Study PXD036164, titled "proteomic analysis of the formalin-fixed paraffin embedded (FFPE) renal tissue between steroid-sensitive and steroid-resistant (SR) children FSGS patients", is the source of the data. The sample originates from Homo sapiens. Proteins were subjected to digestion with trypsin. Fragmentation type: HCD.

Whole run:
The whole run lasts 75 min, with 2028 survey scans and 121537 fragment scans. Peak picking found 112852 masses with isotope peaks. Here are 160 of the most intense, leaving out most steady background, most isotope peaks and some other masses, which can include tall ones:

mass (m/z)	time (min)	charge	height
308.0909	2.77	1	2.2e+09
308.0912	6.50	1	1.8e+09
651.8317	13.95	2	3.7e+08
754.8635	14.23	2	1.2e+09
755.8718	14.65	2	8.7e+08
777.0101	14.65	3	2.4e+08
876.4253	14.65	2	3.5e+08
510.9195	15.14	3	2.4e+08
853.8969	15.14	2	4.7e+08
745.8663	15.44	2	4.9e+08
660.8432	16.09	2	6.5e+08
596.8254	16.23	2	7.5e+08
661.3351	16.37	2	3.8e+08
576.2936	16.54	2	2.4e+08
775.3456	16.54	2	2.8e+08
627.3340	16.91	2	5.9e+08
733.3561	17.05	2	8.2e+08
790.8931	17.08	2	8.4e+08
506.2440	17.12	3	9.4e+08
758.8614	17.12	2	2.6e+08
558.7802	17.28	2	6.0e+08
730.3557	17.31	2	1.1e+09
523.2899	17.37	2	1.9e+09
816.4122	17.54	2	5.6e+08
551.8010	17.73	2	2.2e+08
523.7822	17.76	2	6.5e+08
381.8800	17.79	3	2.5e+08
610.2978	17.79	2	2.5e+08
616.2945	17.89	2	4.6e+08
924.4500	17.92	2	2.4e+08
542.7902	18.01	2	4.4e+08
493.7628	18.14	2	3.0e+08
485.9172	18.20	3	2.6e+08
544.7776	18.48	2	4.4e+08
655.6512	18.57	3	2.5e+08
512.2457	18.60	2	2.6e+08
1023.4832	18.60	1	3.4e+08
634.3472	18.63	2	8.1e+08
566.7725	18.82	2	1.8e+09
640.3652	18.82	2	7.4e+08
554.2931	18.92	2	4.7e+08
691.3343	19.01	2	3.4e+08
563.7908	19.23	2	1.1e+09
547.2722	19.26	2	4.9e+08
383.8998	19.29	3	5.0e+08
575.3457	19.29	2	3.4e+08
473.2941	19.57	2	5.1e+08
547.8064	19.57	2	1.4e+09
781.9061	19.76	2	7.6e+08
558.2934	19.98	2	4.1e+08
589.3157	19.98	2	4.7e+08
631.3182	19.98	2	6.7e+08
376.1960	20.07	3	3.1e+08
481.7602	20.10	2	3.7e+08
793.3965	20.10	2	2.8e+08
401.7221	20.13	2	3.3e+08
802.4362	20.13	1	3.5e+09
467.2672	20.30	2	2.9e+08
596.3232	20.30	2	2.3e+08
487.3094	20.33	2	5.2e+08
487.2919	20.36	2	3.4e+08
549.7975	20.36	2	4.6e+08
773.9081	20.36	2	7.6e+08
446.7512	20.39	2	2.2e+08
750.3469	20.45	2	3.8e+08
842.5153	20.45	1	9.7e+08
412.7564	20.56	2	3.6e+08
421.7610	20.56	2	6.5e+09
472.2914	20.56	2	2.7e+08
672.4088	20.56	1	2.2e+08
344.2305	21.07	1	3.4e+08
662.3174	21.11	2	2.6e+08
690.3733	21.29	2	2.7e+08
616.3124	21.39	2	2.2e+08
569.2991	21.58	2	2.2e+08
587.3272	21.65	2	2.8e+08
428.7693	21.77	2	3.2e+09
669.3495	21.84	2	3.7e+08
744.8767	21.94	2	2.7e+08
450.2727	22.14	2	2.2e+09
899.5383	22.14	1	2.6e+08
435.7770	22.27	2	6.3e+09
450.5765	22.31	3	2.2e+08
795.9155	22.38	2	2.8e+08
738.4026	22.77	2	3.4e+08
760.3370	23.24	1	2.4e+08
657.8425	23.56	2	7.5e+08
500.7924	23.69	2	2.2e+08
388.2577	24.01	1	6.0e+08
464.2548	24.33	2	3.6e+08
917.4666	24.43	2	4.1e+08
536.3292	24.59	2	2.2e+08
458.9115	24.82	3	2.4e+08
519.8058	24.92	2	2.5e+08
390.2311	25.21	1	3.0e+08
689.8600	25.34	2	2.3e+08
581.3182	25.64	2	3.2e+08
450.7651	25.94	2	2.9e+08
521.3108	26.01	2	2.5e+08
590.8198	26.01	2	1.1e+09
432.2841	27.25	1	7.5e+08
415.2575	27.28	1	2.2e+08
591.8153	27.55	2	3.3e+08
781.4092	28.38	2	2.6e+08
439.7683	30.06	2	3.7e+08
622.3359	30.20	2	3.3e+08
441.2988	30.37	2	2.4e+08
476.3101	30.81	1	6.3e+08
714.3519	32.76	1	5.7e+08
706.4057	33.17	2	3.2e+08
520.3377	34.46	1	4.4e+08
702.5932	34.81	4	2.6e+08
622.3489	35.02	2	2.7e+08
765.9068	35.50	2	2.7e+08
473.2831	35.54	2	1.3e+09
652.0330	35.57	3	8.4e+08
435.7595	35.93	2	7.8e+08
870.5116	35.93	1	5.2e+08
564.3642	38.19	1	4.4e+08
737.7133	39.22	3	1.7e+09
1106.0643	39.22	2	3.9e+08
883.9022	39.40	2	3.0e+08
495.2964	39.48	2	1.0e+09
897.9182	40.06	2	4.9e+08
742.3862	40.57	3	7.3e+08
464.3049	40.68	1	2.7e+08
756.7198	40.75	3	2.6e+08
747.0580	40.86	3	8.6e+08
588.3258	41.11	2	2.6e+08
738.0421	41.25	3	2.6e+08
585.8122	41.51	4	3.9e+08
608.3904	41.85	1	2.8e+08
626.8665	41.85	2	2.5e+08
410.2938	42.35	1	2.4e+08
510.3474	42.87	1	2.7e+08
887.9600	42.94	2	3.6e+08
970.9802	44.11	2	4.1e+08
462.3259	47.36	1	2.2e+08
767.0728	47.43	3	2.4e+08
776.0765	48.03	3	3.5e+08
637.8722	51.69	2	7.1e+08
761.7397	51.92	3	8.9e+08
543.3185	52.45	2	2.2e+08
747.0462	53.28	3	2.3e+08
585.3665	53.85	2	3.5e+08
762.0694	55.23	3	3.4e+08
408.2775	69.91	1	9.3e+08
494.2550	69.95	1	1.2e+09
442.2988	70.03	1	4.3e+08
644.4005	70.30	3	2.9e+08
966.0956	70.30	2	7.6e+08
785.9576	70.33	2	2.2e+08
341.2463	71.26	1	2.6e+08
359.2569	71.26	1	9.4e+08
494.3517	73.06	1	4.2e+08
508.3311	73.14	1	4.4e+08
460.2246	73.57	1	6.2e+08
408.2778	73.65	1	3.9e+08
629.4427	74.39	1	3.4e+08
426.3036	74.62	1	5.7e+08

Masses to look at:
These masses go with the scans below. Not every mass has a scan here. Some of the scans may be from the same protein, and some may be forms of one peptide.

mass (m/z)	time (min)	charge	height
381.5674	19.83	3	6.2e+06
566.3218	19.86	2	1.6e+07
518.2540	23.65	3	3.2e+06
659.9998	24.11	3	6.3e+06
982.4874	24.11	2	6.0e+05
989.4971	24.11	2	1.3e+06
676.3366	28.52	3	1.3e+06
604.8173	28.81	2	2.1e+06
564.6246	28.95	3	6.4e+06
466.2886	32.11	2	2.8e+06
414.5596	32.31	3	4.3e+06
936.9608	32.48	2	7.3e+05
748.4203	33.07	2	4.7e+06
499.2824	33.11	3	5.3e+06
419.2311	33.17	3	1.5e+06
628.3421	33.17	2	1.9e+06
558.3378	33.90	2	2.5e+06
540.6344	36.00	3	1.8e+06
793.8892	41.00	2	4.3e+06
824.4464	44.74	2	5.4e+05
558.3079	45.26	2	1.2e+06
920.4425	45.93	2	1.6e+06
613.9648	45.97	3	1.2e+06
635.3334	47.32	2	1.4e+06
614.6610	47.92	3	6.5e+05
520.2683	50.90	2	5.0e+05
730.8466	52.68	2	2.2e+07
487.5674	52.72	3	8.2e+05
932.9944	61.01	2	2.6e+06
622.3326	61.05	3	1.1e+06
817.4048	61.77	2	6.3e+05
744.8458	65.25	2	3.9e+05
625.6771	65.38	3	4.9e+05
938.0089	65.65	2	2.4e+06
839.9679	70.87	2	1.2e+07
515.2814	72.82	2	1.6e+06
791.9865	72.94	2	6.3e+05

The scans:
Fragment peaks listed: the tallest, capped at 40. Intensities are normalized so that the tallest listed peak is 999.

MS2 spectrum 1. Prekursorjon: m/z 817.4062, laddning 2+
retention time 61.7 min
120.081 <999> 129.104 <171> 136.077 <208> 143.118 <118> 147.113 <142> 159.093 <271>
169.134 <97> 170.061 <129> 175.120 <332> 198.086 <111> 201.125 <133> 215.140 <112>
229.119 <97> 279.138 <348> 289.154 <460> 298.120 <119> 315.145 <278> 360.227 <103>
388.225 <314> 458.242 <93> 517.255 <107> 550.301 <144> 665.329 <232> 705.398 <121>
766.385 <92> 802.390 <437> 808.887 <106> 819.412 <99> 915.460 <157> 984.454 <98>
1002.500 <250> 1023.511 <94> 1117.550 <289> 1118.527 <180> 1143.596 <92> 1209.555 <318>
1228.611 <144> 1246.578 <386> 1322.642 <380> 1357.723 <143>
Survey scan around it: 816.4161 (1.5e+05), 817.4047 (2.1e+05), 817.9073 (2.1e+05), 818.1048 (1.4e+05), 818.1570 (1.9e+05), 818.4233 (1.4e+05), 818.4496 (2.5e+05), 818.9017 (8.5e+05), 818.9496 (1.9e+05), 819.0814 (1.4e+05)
Peaks accounted for: 175.120 y1 +R | 550.301 y4 +EFV | 665.329 y5 +D | 802.390 y6 +H | 915.460 y7 +I | 458.242 y7^2 | 1002.500 y8 +S | 1117.550 y9 +D | 1246.578 y10 +E | 289.154 b2 +[Formyl]-LF | 388.225 b3 +V | 360.227 a3 | 808.887 p-NH3^2 | 201.125 internal SI | 229.119 internal VE | 120.081 F immonium
Top hit: [Formyl]-LFVEDSIHDEFVR
Probability correct: 85%
Alternative assignments: none of these - 15%
Protein: Cytosolic 10-formyltetrahydrofolate dehydrogenase (ALDH1L1, O75891)

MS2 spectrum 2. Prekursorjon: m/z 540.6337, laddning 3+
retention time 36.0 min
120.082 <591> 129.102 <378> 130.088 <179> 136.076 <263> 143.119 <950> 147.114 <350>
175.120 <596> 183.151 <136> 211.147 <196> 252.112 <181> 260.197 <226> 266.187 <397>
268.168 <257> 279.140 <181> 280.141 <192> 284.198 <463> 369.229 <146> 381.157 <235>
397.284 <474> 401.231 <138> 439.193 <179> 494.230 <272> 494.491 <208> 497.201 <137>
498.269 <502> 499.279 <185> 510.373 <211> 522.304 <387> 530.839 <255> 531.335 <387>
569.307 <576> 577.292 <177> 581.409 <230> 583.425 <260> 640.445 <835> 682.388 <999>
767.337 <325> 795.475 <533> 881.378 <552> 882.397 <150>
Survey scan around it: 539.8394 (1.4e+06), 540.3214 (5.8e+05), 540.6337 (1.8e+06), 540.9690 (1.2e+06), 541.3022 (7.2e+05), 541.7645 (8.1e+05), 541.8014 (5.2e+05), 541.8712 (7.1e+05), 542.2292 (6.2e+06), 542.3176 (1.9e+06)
Peaks accounted for: 147.114 y1 +K | 260.197 y2 +L | 583.425 y5 +PLI | 640.445 y6 +G | 252.112 b2 +HN | 381.157 b3 +E | 494.230 b4 +L | 767.337 b7 +TGD | 881.378 b8 +N | 129.102 y1-H2O | 130.088 y1-NH3 | 268.168 internal GPL
Top hit: HNELTGDNVGPLILK
Probability correct: 99%
Protein: CDGSH iron-sulfur domain-containing protein 2 (CISD2, Q8N5K1)

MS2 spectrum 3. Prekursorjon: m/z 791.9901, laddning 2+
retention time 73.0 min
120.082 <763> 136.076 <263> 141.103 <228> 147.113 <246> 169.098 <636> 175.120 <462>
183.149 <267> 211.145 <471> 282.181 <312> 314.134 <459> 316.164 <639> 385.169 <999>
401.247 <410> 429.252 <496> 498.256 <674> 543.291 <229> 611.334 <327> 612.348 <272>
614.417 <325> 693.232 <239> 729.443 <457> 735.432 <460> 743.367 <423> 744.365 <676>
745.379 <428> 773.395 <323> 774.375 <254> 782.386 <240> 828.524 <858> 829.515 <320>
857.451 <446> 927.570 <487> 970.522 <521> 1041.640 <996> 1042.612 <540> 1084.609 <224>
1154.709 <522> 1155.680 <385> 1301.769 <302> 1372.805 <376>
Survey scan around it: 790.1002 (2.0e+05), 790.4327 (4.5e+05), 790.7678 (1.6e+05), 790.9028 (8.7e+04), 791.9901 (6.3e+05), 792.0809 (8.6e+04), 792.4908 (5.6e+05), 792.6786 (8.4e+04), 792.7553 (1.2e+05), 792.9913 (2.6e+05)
Peaks accounted for: nothing assigned
Top hit: no peptide assigned

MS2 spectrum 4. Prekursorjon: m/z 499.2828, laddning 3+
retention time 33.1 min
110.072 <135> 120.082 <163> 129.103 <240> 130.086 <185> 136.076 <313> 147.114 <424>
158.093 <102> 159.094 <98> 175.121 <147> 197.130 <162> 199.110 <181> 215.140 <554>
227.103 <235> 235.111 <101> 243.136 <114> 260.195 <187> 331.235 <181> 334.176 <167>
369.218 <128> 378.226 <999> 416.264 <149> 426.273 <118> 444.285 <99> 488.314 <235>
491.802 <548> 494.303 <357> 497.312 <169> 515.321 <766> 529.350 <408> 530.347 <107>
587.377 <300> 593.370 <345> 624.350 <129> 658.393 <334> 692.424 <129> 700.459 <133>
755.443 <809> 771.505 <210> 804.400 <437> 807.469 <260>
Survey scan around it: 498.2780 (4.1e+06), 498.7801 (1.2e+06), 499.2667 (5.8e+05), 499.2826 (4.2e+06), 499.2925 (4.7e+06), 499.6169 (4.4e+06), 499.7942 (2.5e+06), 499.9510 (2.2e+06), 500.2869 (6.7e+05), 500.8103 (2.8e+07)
Peaks accounted for: 147.114 y1 +K | 260.195 y2 +L | 331.235 y3 +A | 494.303 y4 +Y | 593.370 y5 +V | 692.424 y6 +V | 807.469 y7 +D | 804.400 b7 | 129.103 y1-H2O | 130.086 y1-NH3 | 369.218 b3-NH3 | 334.176 internal VYA | 136.076 Y immonium
Top hit: [Carbamidomethyl]-KTVTAMDVVYALK
Probability correct: 45%
Alternative assignments: KTVTAM[Carbamidomethyl]DVVYALK - 15%; K[Carbamidomethyl]TVTAMDVVYALK - 10%; none of these - 30%
The doubt is over which residue is modified.
Protein: Histone H4 (H4C1, P62805), if the peptide is right

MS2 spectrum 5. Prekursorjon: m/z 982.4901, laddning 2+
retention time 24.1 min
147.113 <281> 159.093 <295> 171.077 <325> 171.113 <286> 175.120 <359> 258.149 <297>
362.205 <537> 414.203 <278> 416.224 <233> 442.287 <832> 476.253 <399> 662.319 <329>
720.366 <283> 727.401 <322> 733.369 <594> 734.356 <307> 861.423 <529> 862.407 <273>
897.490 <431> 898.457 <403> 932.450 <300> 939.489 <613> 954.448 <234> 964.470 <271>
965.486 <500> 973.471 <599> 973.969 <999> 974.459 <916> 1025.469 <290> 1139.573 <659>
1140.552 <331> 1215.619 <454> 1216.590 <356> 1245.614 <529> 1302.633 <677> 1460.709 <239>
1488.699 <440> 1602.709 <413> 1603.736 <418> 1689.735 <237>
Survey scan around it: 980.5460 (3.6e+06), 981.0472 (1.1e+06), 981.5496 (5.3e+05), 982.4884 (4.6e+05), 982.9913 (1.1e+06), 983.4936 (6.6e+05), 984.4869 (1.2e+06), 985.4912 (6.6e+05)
Peaks accounted for: 147.113 y1 +K | 362.205 y3 +SQ | 476.253 y4 +N | 662.319 y5 +W | 1025.469 y8 +AEY | 171.113 b2 +AV | 727.401 b7 | 939.489 b9 +PD | 1139.573 b11 +AE | 1302.633 b12 +Y | 1488.699 b13 +W | 258.149 y2-NH3 | 1460.709 a13 | 973.471 p-H2O^2 | 973.969 p-NH3^2 | 159.093 W immonium
Top hit: AVTELGRPDAEYWNSQK
Probability correct: 98%
Protein: HLA class II histocompatibility antigen, DRB1 beta chain (HLA-DRB1, P01911) (or a close relative)

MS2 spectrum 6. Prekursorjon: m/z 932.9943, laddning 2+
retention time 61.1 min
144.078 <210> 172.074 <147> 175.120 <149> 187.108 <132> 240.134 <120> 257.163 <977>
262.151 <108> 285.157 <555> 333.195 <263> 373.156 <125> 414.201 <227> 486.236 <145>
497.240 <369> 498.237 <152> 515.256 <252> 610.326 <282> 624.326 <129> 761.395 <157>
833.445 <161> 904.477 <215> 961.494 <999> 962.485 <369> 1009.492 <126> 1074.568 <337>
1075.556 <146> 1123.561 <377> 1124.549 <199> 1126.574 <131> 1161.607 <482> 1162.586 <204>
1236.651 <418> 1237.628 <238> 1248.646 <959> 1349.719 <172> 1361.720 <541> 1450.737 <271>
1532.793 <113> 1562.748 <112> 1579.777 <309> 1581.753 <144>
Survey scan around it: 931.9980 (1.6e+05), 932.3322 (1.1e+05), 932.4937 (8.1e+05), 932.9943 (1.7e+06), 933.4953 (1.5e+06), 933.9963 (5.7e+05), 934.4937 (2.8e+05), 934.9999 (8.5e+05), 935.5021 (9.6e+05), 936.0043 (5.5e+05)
Peaks accounted for: 175.120 y1 +R | 262.151 y2 +S | 833.445 y7 | 1074.568 y10 +LGA | 1161.607 y11 +S | 1248.646 y12 +S | 1361.720 y13 +L | 904.477 b9 | 961.494 b10 +G | 1532.793 b15 | 373.156 b4-H2O | 486.236 b5-H2O
Top hit: GMTTLLSSLGAQC[Carbamidomethyl]VIASR
Probability correct: 99%
Protein: 2,4-dienoyl-CoA reductase [(3E)-enoyl-CoA-producing], mitochondrial (DECR1, Q16698)

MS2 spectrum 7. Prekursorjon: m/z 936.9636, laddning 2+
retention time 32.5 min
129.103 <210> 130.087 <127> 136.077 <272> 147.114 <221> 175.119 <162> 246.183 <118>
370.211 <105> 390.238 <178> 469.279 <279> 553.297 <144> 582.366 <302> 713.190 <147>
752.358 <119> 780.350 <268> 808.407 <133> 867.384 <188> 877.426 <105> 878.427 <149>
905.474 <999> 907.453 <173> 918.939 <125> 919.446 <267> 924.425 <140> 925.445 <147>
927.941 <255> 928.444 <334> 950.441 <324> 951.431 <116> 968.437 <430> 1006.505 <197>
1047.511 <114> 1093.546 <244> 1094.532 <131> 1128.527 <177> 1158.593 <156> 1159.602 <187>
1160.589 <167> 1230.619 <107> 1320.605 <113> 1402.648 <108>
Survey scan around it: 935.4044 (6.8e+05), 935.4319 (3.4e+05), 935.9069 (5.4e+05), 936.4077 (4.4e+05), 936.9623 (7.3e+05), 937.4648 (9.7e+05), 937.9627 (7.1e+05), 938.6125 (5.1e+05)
Peaks accounted for: 147.114 y1 +K | 246.183 y2 +V | 390.238 y4 +GS | 553.297 y5 +Y | 808.407 y8 +PSA | 905.474 y9 +P | 1006.505 y10 +T | 1093.546 y11 +S | 1230.619 y12 +H | 1402.648 y14 +GD | 780.350 b7 | 867.384 b8 +S | 968.437 b9 +T | 1320.605 b13 | 129.103 y1-H2O | 130.087 y1-NH3 | 752.358 a7 | 927.941 p-H2O^2 | 928.444 p-NH3^2 | 136.077 Y immonium
Top hit: [Formyl]-LSLEGDHSTPPSAYGSVK
Probability correct: 85%
Alternative assignments: none of these - 15%
Protein: Annexin A2 (ANXA2, P07355) (or a close relative)

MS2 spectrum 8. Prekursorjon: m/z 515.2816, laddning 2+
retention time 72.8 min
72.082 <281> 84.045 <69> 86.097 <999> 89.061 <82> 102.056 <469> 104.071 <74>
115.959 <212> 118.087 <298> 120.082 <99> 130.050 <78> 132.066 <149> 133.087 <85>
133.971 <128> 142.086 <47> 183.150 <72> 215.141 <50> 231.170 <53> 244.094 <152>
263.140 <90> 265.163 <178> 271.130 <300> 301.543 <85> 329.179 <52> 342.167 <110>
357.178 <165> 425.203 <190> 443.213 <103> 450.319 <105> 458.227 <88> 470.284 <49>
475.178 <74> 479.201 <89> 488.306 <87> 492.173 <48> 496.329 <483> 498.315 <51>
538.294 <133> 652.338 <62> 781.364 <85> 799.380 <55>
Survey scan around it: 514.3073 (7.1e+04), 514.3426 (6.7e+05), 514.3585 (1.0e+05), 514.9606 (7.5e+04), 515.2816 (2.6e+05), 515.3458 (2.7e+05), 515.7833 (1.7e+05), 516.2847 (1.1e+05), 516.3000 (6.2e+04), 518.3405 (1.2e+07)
Peaks accounted for: 118.087 y1 +V | 231.170 y2 +L | 142.086 b1 +[Formyl]-L | 271.130 b2 +E | 342.167 b3 +A | 443.213 b4 +T | 799.380 b7 +INE | 425.203 b4-H2O | 538.294 b5-H2O | 652.338 b6-H2O | 781.364 b7-H2O | 215.141 internal TI | 244.094 internal NE | 357.178 internal INE | 458.227 internal TINE | 72.082 V immonium | 84.045 E-H2O immonium | 86.097 L/I immonium | 102.056 E immonium
Top hit: [Formyl]-LEATINELV
Probability correct: 85%
Alternative assignments: none of these - 15%
Protein: Thioredoxin (TXN, P10599)

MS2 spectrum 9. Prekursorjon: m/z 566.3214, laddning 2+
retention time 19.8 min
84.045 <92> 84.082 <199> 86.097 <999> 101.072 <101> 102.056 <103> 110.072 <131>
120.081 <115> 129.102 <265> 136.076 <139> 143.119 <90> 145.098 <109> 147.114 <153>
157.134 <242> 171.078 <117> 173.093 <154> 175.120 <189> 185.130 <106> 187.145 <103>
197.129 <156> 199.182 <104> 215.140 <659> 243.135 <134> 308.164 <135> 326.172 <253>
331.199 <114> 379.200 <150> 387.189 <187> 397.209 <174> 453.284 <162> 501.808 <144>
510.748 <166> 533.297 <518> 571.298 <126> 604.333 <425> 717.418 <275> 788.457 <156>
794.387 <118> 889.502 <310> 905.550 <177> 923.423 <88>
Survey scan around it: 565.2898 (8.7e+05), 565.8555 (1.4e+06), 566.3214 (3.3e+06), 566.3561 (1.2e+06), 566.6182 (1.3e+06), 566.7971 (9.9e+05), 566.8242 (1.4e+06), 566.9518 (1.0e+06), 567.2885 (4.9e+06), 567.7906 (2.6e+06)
Peaks accounted for: 175.120 y1 +R | 717.418 y6 | 788.457 y7 +A | 889.502 y8 +T | 243.135 b2 +EL | 326.172 b3-H2O | 397.209 b4-H2O | 102.056 a1 | 215.140 a2 | 145.098 internal TA-CO | 173.093 internal TA | 84.045 E-H2O immonium | 86.097 L/I immonium | 120.081 F immonium
Top hit: ELTAAARPFR
Probability correct: 70%
Alternative assignments: none of these - 30%
Protein: Threonine--tRNA ligase, mitochondrial (TARS2, Q9BW92), if the peptide is right

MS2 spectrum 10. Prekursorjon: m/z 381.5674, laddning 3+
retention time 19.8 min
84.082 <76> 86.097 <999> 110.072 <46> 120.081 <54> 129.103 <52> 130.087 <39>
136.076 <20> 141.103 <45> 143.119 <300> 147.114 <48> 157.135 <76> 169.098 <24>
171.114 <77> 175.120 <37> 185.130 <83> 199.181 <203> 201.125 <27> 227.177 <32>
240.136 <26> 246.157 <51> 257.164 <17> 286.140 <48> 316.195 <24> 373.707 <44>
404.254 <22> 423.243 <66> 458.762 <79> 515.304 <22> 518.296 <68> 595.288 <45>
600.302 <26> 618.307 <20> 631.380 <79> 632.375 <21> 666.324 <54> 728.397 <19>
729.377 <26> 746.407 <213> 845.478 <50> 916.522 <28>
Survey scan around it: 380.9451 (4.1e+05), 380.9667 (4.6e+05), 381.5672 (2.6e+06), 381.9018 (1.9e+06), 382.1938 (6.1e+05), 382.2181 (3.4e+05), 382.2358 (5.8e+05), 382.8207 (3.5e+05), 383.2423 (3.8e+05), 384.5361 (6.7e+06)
Peaks accounted for: 147.114 y1 +K | 618.307 y5 | 845.478 y7 +KV | 423.243 y7^2 | 916.522 y8 +A | 458.762 y8^2 | 515.304 y9^2 +I | 227.177 b2 +II | 129.103 y1-H2O | 130.087 y1-NH3 | 600.302 y5-H2O | 199.181 a2 | 157.135 internal IA-CO | 185.130 internal IA | 84.082 K-NH3 immonium | 86.097 L/I immonium
Top hit: IIAKVLEDNK
Probability correct: 80%
Alternative assignments: LIAVLESIER - 15%
The fragments do not clearly separate these candidates.

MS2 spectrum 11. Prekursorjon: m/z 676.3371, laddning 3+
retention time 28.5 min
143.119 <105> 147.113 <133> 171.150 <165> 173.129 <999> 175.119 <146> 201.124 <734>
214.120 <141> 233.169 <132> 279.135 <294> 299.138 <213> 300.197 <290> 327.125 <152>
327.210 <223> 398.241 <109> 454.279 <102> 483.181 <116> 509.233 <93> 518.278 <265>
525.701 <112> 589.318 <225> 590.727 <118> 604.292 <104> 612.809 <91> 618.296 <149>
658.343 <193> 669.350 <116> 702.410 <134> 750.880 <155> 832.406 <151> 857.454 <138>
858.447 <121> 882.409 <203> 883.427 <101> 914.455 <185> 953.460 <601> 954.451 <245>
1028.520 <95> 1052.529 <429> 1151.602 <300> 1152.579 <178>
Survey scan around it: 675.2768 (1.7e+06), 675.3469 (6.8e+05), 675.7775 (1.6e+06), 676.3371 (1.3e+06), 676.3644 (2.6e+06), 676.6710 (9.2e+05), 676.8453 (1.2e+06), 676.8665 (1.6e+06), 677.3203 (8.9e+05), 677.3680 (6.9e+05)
Peaks accounted for: nothing assigned
Top hit: unassigned

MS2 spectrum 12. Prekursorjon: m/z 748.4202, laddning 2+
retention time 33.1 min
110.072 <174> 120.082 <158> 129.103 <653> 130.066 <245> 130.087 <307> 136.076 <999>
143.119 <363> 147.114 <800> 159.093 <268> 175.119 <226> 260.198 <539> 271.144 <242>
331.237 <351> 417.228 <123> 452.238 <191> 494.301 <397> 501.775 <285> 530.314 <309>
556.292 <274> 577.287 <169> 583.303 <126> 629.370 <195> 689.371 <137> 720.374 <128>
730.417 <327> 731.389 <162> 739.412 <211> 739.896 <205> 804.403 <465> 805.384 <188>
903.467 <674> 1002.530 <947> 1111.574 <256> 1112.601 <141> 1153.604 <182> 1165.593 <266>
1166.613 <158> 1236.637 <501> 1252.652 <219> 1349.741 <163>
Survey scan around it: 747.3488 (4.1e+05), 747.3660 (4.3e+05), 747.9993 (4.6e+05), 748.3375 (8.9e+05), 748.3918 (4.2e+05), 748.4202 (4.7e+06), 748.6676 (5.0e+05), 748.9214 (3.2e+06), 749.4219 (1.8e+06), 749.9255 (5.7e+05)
Peaks accounted for: 147.114 y1 +K | 260.198 y2 +L | 331.237 y3 +A | 494.301 y4 +Y | 689.371 b6 | 804.403 b7 +D | 903.467 b8 +V | 452.238 b8^2 | 1002.530 b9 +V | 501.775 b9^2 | 1165.593 b10 +Y | 583.303 b10^2 | 1236.637 b11 +A | 129.103 y1-H2O | 130.087 y1-NH3 | 739.412 p-H2O^2 | 136.076 Y immonium
Top hit: KTVTAM[Carbamidomethyl]DVVYALK
Probability correct: 60%
Alternative assignments: KTVTAMD[Carbamidomethyl]VVYALK - 5%; none of these - 35%
The doubt is over which residue is modified.
Protein: Histone H4 (H4C1, P62805), if the peptide is right

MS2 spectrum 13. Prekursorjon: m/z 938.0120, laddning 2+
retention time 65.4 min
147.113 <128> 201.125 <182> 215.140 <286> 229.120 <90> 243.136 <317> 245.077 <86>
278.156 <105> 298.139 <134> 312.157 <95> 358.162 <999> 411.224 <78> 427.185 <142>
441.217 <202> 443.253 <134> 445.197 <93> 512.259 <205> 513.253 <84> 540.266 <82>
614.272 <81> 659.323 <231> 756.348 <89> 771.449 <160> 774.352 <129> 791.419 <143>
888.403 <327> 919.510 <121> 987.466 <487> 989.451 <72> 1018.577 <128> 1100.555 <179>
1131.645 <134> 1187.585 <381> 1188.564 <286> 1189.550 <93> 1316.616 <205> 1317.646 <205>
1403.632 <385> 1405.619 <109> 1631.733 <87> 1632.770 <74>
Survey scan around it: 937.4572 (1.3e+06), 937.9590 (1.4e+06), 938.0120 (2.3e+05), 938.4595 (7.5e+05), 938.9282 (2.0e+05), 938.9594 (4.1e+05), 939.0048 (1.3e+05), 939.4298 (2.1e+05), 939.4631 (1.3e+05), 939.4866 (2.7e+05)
Peaks accounted for: 791.419 y7 | 919.510 y8 +K | 1018.577 y9 +V | 1131.645 y10 +I | 771.449 y14^2
Top hit: DAFPEAIIVKPSDIFGR
Probability correct: 90%
Protein: NADH dehydrogenase [ubiquinone] 1 alpha subcomplex subunit 9, mitochondrial (NDUFA9, Q16795)
Likely also present: LEDLSESIVNDFAYMK (2+, m/z 937.46): 147.113 y1 | 243.136 b2 | 278.156 y2 | 358.162 b3 | 512.259 y4 | 888.403 y7 | 987.466 y8 | 1100.555 b10 | 1187.585 y10

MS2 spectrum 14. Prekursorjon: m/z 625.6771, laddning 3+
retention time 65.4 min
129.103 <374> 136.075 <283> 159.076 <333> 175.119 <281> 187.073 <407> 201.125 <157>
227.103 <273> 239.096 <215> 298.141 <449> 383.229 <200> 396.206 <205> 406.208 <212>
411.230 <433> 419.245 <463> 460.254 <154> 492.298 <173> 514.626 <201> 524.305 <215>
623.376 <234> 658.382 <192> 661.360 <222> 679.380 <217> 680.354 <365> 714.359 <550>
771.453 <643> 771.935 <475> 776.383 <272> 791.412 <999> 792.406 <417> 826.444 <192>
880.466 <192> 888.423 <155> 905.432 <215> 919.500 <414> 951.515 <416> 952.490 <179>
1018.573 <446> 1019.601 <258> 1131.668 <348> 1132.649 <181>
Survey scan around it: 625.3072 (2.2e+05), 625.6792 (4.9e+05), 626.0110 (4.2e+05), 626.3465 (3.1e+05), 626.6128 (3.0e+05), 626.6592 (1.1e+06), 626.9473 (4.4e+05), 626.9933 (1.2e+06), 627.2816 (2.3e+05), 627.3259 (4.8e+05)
The same neutral mass as scan 13, in a different charge state and at about the same time. The peaks in common include that scan's y7, y8, y9, y10 and y14^2.
Peaks accounted for: 175.119 y1 +R | 492.298 y4 +IFG | 791.412 y7 +PSD | 396.206 y7^2 | 919.500 y8 +K | 460.254 y8^2 | 1018.573 y9 +V | 1131.668 y10 +I | 658.382 y12^2 +AI | 771.453 y14^2 +PE | 187.073 b2 +DA | 159.076 a2 | 298.141 internal PEA | 623.376 internal PEAIIV
Top hit: DAFPEAIIVKPSDIFGR
Probability correct: 99%
Protein: NADH dehydrogenase [ubiquinone] 1 alpha subcomplex subunit 9, mitochondrial (NDUFA9, Q16795)

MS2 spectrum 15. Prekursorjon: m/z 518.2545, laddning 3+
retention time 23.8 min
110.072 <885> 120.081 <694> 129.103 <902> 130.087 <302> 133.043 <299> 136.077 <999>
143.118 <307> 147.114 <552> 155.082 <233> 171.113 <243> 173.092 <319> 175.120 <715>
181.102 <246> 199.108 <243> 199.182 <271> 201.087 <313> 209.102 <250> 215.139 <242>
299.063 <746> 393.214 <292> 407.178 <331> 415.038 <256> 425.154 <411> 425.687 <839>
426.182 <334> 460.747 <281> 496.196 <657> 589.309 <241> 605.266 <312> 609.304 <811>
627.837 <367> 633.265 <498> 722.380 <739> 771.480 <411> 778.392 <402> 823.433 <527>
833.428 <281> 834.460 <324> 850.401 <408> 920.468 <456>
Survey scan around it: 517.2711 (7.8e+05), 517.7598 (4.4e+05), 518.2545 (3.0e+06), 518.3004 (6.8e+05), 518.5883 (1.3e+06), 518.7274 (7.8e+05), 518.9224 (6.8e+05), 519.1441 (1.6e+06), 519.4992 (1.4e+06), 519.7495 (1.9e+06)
Peaks accounted for: 175.120 y1 +R | 609.304 y5 | 722.380 y6 +L | 823.433 y7 +T | 920.468 y8 +P | 460.747 y8^2 | 425.154 b3 +[Formyl]-VC[Carbamidomethyl]H | 496.196 b4 +A | 633.265 b5 +H | 407.178 b7-H2O^2 | 605.266 a5 | 110.072 H immonium | 120.081 F immonium | 133.043 C(cam) immonium
Top hit: [Formyl]-VC[Carbamidomethyl]HAHPTLSEAFR
Probability correct: 90%
Protein: Dihydrolipoyl dehydrogenase, mitochondrial (DLD, P09622)

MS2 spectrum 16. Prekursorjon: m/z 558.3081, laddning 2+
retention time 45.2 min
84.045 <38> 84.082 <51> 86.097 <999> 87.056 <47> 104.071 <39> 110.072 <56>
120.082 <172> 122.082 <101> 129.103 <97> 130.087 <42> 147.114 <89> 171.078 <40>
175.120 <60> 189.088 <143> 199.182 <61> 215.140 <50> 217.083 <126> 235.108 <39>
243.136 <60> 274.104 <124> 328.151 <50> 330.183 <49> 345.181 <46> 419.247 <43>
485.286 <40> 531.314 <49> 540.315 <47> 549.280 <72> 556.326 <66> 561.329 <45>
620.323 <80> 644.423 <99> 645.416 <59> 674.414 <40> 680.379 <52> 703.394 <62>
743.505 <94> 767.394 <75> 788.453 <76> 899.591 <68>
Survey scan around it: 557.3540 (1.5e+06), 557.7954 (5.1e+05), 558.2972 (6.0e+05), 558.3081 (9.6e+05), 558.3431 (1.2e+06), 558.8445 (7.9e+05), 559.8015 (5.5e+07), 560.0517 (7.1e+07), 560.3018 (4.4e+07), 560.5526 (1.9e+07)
Peaks accounted for: 147.114 y1 +K | 561.329 y5 | 674.414 y6 +I | 788.453 y7 +N | 328.151 b3 +[Formyl]-DAL | 129.103 y1-H2O | 130.087 y1-NH3 | 84.045 E-H2O immonium | 84.082 K-NH3 immonium | 86.097 L/I immonium | 87.056 N immonium
Top hit: [Formyl]-DALNIETAIK
Probability correct: 35%
Alternative assignments: none of these - 65%
Protein: Annexin A2 (ANXA2, P07355) (or a close relative), if the peptide is right

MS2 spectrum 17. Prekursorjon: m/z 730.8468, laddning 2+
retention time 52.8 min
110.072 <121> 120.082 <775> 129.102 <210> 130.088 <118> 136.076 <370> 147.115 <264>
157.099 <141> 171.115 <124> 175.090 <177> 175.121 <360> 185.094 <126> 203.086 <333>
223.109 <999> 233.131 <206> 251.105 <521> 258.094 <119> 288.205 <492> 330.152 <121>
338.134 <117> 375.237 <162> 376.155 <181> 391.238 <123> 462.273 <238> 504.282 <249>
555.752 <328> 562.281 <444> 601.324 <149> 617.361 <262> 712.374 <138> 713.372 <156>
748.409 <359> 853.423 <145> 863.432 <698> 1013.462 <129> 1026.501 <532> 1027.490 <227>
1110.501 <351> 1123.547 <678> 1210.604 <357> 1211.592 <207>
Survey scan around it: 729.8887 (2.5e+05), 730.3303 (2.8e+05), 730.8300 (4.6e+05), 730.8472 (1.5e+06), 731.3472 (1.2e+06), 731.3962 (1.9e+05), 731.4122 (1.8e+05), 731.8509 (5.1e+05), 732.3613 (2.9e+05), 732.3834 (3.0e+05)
Peaks accounted for: 175.121 y1 +R | 288.205 y2 +I | 375.237 y3 +S | 504.282 y4 +E | 617.361 y5 +L | 748.409 y6 +M | 863.432 y7 +D | 1026.501 y8 +Y | 1123.547 y9 +P | 562.281 y9^2 | 251.105 b2 +SY | 338.134 b3 +S | 223.109 a2 | 157.099 internal SP-CO | 185.094 internal SP | 376.155 internal PYD | 136.076 Y immonium
Top hit: SYSPYDMLESIR
Probability correct: 99%
Protein: Annexin A2 (ANXA2, P07355) (or a close relative)

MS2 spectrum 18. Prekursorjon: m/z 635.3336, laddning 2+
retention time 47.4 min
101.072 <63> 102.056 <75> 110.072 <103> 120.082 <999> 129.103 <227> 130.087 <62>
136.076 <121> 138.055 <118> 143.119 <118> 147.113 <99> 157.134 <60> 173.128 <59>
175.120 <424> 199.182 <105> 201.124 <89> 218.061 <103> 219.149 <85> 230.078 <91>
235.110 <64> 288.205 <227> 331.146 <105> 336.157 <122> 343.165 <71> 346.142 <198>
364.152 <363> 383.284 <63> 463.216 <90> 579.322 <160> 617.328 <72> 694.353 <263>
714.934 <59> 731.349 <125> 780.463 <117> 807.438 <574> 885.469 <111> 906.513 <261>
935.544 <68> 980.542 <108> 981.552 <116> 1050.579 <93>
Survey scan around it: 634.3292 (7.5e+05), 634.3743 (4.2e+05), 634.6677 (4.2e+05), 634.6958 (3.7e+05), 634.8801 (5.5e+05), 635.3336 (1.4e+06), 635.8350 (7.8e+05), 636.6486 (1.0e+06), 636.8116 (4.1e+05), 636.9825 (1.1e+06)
Peaks accounted for: 175.120 y1 +R | 579.322 y4 +EFK | 694.353 y5 +D | 807.438 y6 +L | 906.513 y7 +V | 364.152 b3 +[Formyl]-STF | 463.216 b4 +V | 346.142 b3-H2O | 336.157 a3 | 102.056 E immonium | 120.082 F immonium
Top hit: [Formyl]-STFVLDEFKR
Probability correct: 85%
Alternative assignments: none of these - 15%
Protein: Elongation factor 1-gamma (EEF1G, P26641)

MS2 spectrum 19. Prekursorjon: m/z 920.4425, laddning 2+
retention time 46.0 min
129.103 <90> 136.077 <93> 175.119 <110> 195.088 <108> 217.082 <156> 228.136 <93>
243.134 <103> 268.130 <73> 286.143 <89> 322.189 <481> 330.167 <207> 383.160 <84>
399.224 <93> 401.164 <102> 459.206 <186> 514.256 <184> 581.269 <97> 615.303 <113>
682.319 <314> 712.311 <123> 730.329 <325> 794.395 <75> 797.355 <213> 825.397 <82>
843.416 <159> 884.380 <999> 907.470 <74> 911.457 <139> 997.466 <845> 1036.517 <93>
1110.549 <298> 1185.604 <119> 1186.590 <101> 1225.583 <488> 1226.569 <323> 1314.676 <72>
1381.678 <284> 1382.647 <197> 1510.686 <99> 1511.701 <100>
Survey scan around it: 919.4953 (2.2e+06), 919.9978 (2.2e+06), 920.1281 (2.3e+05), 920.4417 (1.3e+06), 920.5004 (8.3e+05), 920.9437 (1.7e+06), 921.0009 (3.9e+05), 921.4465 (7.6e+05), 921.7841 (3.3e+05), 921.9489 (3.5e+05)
Peaks accounted for: 175.119 y1 +R | 322.189 y2 +F | 581.269 y5 +SGD | 682.319 y6 +T | 797.355 y7 +D | 884.380 y8 +S | 997.466 y9 +I | 1110.549 y10 +I | 1225.583 y11 +D | 1381.678 y12 +K[Formyl] | 217.082 b2 +TD | 330.167 b3 +L | 459.206 b4 +E | 615.303 b5 +K[Formyl] | 730.329 b6 +D | 843.416 b7 +I | 712.311 b6-H2O | 825.397 b7-H2O | 243.134 internal LE | 268.130 internal EK[Formyl]-H2O | 286.143 internal EK[Formyl] | 399.224 internal LEK[Formyl] | 514.256 internal DLEK[Formyl]
Top hit: TDLEK[Formyl]DIISDTSGDFR
Probability correct: 90%
Protein: Annexin A2 (ANXA2, P07355) (or a close relative)

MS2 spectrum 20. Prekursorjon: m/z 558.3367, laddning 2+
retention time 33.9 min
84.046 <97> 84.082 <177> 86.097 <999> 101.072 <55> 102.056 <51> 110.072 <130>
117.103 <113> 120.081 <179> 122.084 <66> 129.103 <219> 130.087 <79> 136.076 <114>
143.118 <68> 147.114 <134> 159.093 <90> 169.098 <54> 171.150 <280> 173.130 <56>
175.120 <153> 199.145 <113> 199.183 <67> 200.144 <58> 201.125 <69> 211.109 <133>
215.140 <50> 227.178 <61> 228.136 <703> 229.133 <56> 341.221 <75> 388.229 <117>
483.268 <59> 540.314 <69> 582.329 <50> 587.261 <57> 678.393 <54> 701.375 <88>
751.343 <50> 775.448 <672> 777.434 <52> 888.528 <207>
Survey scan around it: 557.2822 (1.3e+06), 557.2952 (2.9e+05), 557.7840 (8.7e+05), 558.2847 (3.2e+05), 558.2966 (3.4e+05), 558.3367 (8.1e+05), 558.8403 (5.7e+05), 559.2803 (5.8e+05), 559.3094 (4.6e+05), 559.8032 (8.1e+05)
Peaks accounted for: 175.120 y1 +R | 678.393 y5 | 775.448 y6 +P | 388.229 y6^2 | 888.528 y7 +L | 228.136 b2 +VQ | 341.221 b3 +L | 211.109 b2-NH3 | 169.098 internal PA | 84.046 Q-NH3 immonium | 86.097 L/I immonium | 101.072 Q immonium | 136.076 Y immonium
Top hit: VQLPAYLK[Formyl]R
Probability correct: 85%
Alternative assignments: none of these - 15%
Protein: CDGSH iron-sulfur domain-containing protein 2 (CISD2, Q8N5K1)

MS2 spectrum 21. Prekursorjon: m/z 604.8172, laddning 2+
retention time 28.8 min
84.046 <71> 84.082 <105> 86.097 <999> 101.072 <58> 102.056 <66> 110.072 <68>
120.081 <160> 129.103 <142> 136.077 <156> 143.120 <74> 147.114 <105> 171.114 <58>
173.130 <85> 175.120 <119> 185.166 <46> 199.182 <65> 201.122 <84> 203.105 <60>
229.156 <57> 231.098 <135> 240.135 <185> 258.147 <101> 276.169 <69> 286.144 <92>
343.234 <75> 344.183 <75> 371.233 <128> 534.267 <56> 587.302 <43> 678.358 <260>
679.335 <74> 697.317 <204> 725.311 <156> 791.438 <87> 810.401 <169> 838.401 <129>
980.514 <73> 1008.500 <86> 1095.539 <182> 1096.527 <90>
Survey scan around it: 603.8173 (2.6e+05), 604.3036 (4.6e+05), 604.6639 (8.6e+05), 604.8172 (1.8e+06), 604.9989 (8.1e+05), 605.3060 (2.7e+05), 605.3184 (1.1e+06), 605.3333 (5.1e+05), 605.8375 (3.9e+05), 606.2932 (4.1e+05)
Peaks accounted for: 175.120 y1 +R | 725.311 y5 | 838.401 y6 +I | 1008.500 y8 +GL | 1095.539 y9 +S | 201.122 b2 +IS | 258.147 b3 +G | 371.233 b4 +L | 240.135 b3-H2O | 173.130 a2 | 343.234 a4 | 143.120 internal GL-CO | 171.114 internal GL | 84.046 E-H2O immonium | 86.097 L/I immonium | 102.056 E immonium | 136.077 Y immonium
Top hit: ISGLIYEET[Formyl]R
Probability correct: 40%
Alternative assignments: none of these - 60%
Protein: Histone H4 (H4C1, P62805), if the peptide is right

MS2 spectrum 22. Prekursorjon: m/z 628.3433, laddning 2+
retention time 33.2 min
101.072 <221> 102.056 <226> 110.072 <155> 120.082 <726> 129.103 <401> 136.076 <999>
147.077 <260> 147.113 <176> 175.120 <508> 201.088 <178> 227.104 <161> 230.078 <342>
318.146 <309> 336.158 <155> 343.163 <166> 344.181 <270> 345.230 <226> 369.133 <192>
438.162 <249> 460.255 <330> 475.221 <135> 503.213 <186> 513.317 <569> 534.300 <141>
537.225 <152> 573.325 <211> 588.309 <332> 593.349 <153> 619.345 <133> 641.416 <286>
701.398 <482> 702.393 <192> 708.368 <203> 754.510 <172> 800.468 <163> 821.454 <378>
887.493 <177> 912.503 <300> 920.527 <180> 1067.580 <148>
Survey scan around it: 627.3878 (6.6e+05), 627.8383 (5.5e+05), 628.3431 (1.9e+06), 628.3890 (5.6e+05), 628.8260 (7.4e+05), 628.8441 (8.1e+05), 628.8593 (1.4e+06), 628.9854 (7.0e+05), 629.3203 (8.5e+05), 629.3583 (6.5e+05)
Peaks accounted for: 175.120 y1 +R | 593.349 y4 +EFK[Methyl] | 708.368 y5 +D | 821.454 y6 +L | 920.527 y7 +V | 1067.580 y8 +F | 534.300 y8^2 | 336.158 b3 +STF | 318.146 b3-H2O | 619.345 p-H2O^2 | 102.056 E immonium | 120.082 F immonium
Top hit: STFVLDEFK[Methyl]R
Probability correct: 65%
Alternative assignments: STFVLDE[Methyl]FKR - 20%
The doubt is over which residue is modified.
Protein: Elongation factor 1-gamma (EEF1G, P26641)

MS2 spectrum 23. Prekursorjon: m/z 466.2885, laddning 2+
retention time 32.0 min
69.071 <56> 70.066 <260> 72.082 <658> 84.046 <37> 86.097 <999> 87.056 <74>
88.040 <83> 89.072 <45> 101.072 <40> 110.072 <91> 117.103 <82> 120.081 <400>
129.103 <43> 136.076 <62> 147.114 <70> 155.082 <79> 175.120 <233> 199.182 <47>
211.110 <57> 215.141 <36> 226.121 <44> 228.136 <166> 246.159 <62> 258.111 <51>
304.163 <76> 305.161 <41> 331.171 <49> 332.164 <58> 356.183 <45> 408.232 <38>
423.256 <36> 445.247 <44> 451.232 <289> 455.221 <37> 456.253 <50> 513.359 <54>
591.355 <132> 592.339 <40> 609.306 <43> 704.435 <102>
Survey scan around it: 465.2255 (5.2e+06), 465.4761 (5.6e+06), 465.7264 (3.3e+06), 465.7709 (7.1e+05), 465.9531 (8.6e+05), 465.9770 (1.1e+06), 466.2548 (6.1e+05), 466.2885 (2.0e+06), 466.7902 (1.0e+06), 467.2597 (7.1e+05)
Compared with scan 20, the neutral mass is about 184.10 Da lighter. Shared peaks include that scan's b2. Shifted by that mass: that scan's y6 to 591.355 (y5 here), y7 to 704.435 (y6 here).
Peaks accounted for: 147.114 y1 +K | 591.355 y5 | 704.435 y6 +L | 228.136 b2 +VQ | 129.103 y1-H2O | 211.110 b2-NH3 | 332.164 internal PAY | 445.247 internal LPAY | 70.066 P immonium | 72.082 V immonium | 84.046 Q-NH3 immonium | 86.097 L/I immonium | 101.072 Q immonium | 136.076 Y immonium
Top hit: VQLPAYLK
Probability correct: 95%
Protein: CDGSH iron-sulfur domain-containing protein 2 (CISD2, Q8N5K1)

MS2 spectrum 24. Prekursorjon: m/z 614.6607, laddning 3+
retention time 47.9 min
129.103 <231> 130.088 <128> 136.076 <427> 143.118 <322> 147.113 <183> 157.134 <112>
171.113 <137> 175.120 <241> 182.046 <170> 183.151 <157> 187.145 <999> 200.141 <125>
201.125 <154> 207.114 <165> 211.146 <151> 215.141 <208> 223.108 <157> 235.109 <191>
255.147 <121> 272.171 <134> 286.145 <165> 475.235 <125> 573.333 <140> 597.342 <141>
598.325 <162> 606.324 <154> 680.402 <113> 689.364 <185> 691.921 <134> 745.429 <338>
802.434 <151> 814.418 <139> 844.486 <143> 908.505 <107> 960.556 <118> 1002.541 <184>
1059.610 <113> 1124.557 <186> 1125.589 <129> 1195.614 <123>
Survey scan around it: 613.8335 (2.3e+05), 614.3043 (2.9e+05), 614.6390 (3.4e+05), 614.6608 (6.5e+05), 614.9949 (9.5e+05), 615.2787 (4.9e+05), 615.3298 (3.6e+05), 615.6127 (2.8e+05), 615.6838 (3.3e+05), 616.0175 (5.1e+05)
Peaks accounted for: nothing assigned
Top hit: no reliable match

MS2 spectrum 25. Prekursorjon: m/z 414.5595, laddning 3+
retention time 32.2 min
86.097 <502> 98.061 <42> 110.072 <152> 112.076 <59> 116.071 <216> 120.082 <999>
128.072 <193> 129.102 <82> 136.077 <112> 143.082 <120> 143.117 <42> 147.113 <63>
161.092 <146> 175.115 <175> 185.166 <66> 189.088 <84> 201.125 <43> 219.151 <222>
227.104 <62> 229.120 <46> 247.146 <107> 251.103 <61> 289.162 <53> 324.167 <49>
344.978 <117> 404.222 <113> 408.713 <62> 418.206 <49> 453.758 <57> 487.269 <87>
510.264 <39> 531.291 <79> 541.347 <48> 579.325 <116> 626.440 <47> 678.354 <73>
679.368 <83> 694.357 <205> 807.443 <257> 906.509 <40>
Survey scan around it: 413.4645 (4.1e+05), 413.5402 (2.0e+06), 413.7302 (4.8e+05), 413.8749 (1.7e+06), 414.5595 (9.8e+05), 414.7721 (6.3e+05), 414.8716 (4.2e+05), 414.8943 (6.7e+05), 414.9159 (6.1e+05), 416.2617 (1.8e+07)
Relative to scan 18, the neutral mass is about 28.00 Da lighter. The peaks in common include that scan's y4, y5, y6 and y7.
Peaks accounted for: 579.325 y4 | 694.357 y5 +D | 807.443 y6 +L | 404.222 y6^2 | 906.509 y7 +V | 453.758 y7^2 | 189.088 b2 +ST | 161.092 a2 | 201.125 internal LD-CO | 219.151 internal FV-CO | 229.120 internal LD | 247.146 internal FV | 86.097 L/I immonium | 120.082 F immonium
Top hit: STFVLDEFKR
Probability correct: 99%
Protein: Elongation factor 1-gamma (EEF1G, P26641)

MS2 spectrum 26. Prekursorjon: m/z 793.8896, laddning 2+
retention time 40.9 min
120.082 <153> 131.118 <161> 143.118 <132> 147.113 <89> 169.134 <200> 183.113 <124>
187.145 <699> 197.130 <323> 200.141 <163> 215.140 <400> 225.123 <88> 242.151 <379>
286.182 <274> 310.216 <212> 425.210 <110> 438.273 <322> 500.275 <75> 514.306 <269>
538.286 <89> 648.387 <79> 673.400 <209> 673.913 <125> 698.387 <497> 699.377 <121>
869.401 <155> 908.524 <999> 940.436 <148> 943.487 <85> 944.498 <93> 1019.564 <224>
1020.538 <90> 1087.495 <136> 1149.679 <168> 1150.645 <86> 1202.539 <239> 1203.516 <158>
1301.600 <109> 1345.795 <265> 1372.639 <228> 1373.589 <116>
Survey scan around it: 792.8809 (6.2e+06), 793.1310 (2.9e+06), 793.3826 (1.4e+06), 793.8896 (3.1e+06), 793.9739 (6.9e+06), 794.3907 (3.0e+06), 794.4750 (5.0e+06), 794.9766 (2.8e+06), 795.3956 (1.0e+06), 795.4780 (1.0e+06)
Peaks accounted for: 147.113 y1 +K | 425.210 y3 +YD | 538.286 y4 +I | 869.401 y7 +SED | 940.436 y8 +A | 1087.495 y9 +F | 1202.539 y10 +D | 1301.600 y11 +V | 1372.639 y12 +A | 215.140 b2 +TI | 286.182 b3 +A | 500.275 b5 +VD | 197.130 b2-H2O | 187.145 a2 | 120.082 F immonium
Top hit: TIAVDFASEDIYDK
Probability correct: 99%
Protein: Very-long-chain 3-oxoacyl-CoA reductase (HSD17B12, Q53GQ0)
Likely also present: LQPVLQPLPSPGVGGK (2+, m/z 793.97): 242.151 b2 | 438.273 b4 | 514.306 y6 | 698.387 y8 | 908.524 y10 | 1149.679 y12 | 1345.795 y14

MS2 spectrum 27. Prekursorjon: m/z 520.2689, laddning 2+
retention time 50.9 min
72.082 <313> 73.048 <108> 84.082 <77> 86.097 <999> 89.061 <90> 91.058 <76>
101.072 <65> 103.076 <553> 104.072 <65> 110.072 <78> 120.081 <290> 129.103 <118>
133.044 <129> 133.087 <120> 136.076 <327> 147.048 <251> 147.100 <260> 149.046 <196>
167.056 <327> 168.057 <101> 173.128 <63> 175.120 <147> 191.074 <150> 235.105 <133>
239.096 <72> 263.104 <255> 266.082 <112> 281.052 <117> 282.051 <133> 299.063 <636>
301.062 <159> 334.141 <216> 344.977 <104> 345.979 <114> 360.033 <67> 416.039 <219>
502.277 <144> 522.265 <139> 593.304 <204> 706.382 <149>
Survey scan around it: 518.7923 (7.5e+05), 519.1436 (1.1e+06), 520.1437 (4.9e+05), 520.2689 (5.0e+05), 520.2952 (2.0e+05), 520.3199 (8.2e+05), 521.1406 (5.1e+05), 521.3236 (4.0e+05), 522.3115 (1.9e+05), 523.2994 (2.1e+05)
Peaks accounted for: 175.120 y1 +R | 522.265 y4 +FAE | 593.304 y5 +A | 706.382 y6 +L | 263.104 b2 +[Formyl]-AY | 334.141 b3 +A | 235.105 a2 | 86.097 L/I immonium | 120.081 F immonium | 136.076 Y immonium
Top hit: [Formyl]-AYALAFAER
Probability correct: 85%
Alternative assignments: none of these - 15%
Protein: Peroxisomal multifunctional enzyme type 2 (HSD17B4, P51659)

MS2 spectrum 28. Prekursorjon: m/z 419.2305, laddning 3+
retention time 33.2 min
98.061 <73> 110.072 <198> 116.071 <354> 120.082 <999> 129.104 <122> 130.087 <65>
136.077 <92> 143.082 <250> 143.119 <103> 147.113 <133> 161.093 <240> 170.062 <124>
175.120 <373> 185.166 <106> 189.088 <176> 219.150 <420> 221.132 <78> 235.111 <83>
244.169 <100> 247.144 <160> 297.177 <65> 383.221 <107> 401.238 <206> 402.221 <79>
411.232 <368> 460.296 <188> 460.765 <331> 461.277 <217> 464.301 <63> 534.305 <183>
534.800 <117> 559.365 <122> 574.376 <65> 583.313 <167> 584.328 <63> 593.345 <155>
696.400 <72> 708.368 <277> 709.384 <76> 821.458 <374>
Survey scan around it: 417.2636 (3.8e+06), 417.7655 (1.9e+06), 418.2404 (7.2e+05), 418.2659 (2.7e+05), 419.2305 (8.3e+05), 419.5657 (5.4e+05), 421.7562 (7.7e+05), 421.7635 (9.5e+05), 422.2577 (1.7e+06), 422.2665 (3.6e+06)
Compared with scan 25, this peptide measures about 14.01 Da heavier. Recurring here: that scan's b2. Moved by the same mass, divided by the ion's charge: scan 25's y4 to 593.345, y5 to 708.368, y6 to 821.458, y6^2 to 411.232, y7^2 to 460.765.
Peaks accounted for: 175.120 y1 +R | 464.301 y3 +FK[Methyl] | 593.345 y4 +E | 297.177 y4^2 | 708.368 y5 +D | 821.458 y6 +L | 411.232 y6^2 | 460.765 y7^2 +V | 534.305 y8^2 +F | 189.088 b2 +ST | 161.093 a2 | 219.150 internal FV-CO | 247.144 internal FV | 461.277 internal TFVL | 120.082 F immonium
Top hit: STFVLDEFK[Methyl]R
Probability correct: 85%
Alternative assignments: none of these - 15%
Protein: Elongation factor 1-gamma (EEF1G, P26641)

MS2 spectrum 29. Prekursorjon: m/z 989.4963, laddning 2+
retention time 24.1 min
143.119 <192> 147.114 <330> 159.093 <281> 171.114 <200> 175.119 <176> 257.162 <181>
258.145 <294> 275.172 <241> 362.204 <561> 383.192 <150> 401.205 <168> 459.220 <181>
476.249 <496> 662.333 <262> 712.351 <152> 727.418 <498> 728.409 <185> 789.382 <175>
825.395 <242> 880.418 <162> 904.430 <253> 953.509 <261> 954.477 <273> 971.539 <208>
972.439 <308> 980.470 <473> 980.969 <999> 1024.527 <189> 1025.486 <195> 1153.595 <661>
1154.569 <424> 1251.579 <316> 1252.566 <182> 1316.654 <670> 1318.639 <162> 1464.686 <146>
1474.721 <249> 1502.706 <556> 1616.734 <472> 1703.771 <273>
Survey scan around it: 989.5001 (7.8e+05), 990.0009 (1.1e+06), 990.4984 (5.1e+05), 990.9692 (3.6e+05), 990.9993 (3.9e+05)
Peaks accounted for: nothing assigned
Top hit: unassigned

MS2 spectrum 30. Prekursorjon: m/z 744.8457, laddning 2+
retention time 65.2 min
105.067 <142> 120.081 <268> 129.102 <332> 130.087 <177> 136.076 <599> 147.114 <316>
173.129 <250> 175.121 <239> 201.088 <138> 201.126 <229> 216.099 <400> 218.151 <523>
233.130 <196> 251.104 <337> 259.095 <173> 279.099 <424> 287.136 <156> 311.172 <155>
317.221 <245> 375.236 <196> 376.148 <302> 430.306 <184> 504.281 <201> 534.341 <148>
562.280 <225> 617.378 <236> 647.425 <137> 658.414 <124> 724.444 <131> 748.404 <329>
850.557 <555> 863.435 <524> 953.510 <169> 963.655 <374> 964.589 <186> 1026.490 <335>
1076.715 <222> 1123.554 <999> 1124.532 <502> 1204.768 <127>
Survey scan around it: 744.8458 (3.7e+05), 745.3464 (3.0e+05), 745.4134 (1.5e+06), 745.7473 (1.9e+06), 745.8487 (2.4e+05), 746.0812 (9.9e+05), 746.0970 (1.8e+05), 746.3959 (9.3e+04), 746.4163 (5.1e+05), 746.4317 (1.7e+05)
Against scan 17, the neutral mass is about 28.00 Da heavier. Shared peaks include scan 17's y1, y3, y4, y6, y7, y8, y9 and y9^2. Shifted by that mass: scan 17's b2 to 279.099.
Peaks accounted for: 175.121 y1 +R | 375.236 y3 +SI | 504.281 y4 +E | 748.404 y6 +ML | 863.435 y7 +D | 1026.490 y8 +Y | 1123.554 y9 +P | 562.280 y9^2 | 279.099 b2 +[Formyl]-SY | 251.104 a2 | 136.076 Y immonium
Top hit: [Formyl]-SYSPYDMLESIR
Probability correct: 60%
Alternative assignments: S[Formyl]YSPYDMLESIR - 15%; SYS[Formyl]PYDMLESIR - 5%; none of these - 20%
The doubt is over which residue is modified.
Protein: Annexin A2 (ANXA2, P07355) (or a close relative), if the peptide is right

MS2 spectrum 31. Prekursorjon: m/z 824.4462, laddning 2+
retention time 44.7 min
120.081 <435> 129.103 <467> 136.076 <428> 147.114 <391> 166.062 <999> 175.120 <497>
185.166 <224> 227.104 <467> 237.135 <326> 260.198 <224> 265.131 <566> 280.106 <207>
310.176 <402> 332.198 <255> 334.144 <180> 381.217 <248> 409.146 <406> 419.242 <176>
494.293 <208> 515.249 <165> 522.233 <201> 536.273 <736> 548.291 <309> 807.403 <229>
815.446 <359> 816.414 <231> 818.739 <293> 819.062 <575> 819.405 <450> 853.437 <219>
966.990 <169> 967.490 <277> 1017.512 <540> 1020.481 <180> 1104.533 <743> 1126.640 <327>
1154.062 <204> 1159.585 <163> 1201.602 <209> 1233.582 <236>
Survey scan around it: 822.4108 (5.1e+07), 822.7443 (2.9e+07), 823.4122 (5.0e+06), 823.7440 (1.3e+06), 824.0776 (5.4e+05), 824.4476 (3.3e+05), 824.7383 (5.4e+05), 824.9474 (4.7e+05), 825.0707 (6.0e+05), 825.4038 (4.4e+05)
Peaks accounted for: 147.114 y1 +K | 260.198 y2 +L | 166.062 b1 +[Formyl]-H | 280.106 b2 +N | 409.146 b3 +E | 522.233 b4 +L | 129.103 y1-H2O | 815.446 p-H2O^2
Top hit: [Formyl]-HNELTGDNVGPLILK
Probability correct: 40%
Alternative assignments: none of these - 60%
Protein: CDGSH iron-sulfur domain-containing protein 2 (CISD2, Q8N5K1), if the peptide is right

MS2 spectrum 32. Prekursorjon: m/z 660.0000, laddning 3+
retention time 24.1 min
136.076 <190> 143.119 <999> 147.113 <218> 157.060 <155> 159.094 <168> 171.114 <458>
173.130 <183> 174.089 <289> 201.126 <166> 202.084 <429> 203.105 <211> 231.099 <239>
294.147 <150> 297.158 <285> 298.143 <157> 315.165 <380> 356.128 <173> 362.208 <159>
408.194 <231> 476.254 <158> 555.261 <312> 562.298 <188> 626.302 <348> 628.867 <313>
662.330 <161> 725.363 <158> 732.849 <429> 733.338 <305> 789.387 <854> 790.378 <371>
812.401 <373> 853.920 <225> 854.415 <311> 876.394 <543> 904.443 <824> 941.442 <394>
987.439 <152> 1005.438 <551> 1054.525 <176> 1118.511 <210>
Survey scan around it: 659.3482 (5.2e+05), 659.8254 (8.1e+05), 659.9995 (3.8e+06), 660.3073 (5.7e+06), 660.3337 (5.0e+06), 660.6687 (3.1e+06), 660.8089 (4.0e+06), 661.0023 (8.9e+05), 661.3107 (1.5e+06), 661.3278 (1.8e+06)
Peaks accounted for: nothing assigned
Top hit: no reliable match

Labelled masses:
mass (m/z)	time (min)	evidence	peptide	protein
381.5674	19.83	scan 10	IIAKVLEDNK (uncertain)	-
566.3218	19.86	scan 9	ELTAAARPFR (uncertain)	TARS2, if the peptide is right
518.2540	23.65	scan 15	[Formyl]-VC[Carbamidomethyl]HAHPTLSEAFR	DLD
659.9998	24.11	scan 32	unknown	-
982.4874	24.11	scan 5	AVTELGRPDAEYWNSQK	HLA-DRB1 (or a close relative)
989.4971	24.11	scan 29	unknown	-
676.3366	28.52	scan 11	unknown	-
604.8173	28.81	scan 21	ISGLIYEET[Formyl]R (only a guess)	H4C1, if the peptide is right
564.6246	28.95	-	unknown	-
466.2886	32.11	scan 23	VQLPAYLK	CISD2
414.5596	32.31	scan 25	STFVLDEFKR	EEF1G
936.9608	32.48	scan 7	[Formyl]-LSLEGDHSTPPSAYGSVK	ANXA2 (or a close relative)
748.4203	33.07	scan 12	KTVTAM[Carbamidomethyl]DVVYALK (uncertain)	H4C1, if the peptide is right
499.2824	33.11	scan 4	[Carbamidomethyl]-KTVTAMDVVYALK (only a guess)	H4C1, if the peptide is right
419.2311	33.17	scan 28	STFVLDEFK[Methyl]R	EEF1G
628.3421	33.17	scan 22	STFVLDEFK[Methyl]R (site uncertain)	EEF1G
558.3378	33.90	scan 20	VQLPAYLK[Formyl]R	CISD2
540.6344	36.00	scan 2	HNELTGDNVGPLILK	CISD2
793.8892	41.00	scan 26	TIAVDFASEDIYDK	HSD17B12
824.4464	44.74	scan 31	[Formyl]-HNELTGDNVGPLILK (only a guess)	CISD2, if the peptide is right
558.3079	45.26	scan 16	[Formyl]-DALNIETAIK (only a guess)	ANXA2 (or a close relative), if the peptide is right
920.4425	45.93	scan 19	TDLEK[Formyl]DIISDTSGDFR	ANXA2 (or a close relative)
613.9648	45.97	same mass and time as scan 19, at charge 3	TDLEK[Formyl]DIISDTSGDFR	ANXA2 (or a close relative)
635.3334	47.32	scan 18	[Formyl]-STFVLDEFKR	EEF1G
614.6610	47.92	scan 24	unknown	-
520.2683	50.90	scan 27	[Formyl]-AYALAFAER	HSD17B4
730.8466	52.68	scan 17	SYSPYDMLESIR	ANXA2 (or a close relative)
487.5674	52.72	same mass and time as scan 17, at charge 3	SYSPYDMLESIR	ANXA2 (or a close relative)
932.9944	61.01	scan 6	GMTTLLSSLGAQC[Carbamidomethyl]VIASR	DECR1
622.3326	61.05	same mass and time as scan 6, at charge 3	GMTTLLSSLGAQC[Carbamidomethyl]VIASR	DECR1
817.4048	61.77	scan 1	[Formyl]-LFVEDSIHDEFVR	ALDH1L1
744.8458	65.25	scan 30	[Formyl]-SYSPYDMLESIR (uncertain)	ANXA2 (or a close relative), if the peptide is right
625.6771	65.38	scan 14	DAFPEAIIVKPSDIFGR	NDUFA9
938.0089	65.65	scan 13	DAFPEAIIVKPSDIFGR	NDUFA9
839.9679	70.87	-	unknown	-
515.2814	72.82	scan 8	[Formyl]-LEATINELV	TXN
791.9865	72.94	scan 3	unknown	-

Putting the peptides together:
- Scans 2, 20 and 23: 3 peptides of CDGSH iron-sulfur domain-containing protein 2 (CISD2, Q8N5K1). These scans cover residues 12-20 and 117-131 of its 135 residues. Scan 31 may belong here too.
- Scans 7, 17 and 19: 3 peptides of Annexin A2 (ANXA2, P07355). These scans cover residues 11-28, 153-168 and 234-245 of its 339 residues. Each could also come from a close relative. Scans 16 and 30 may belong here too.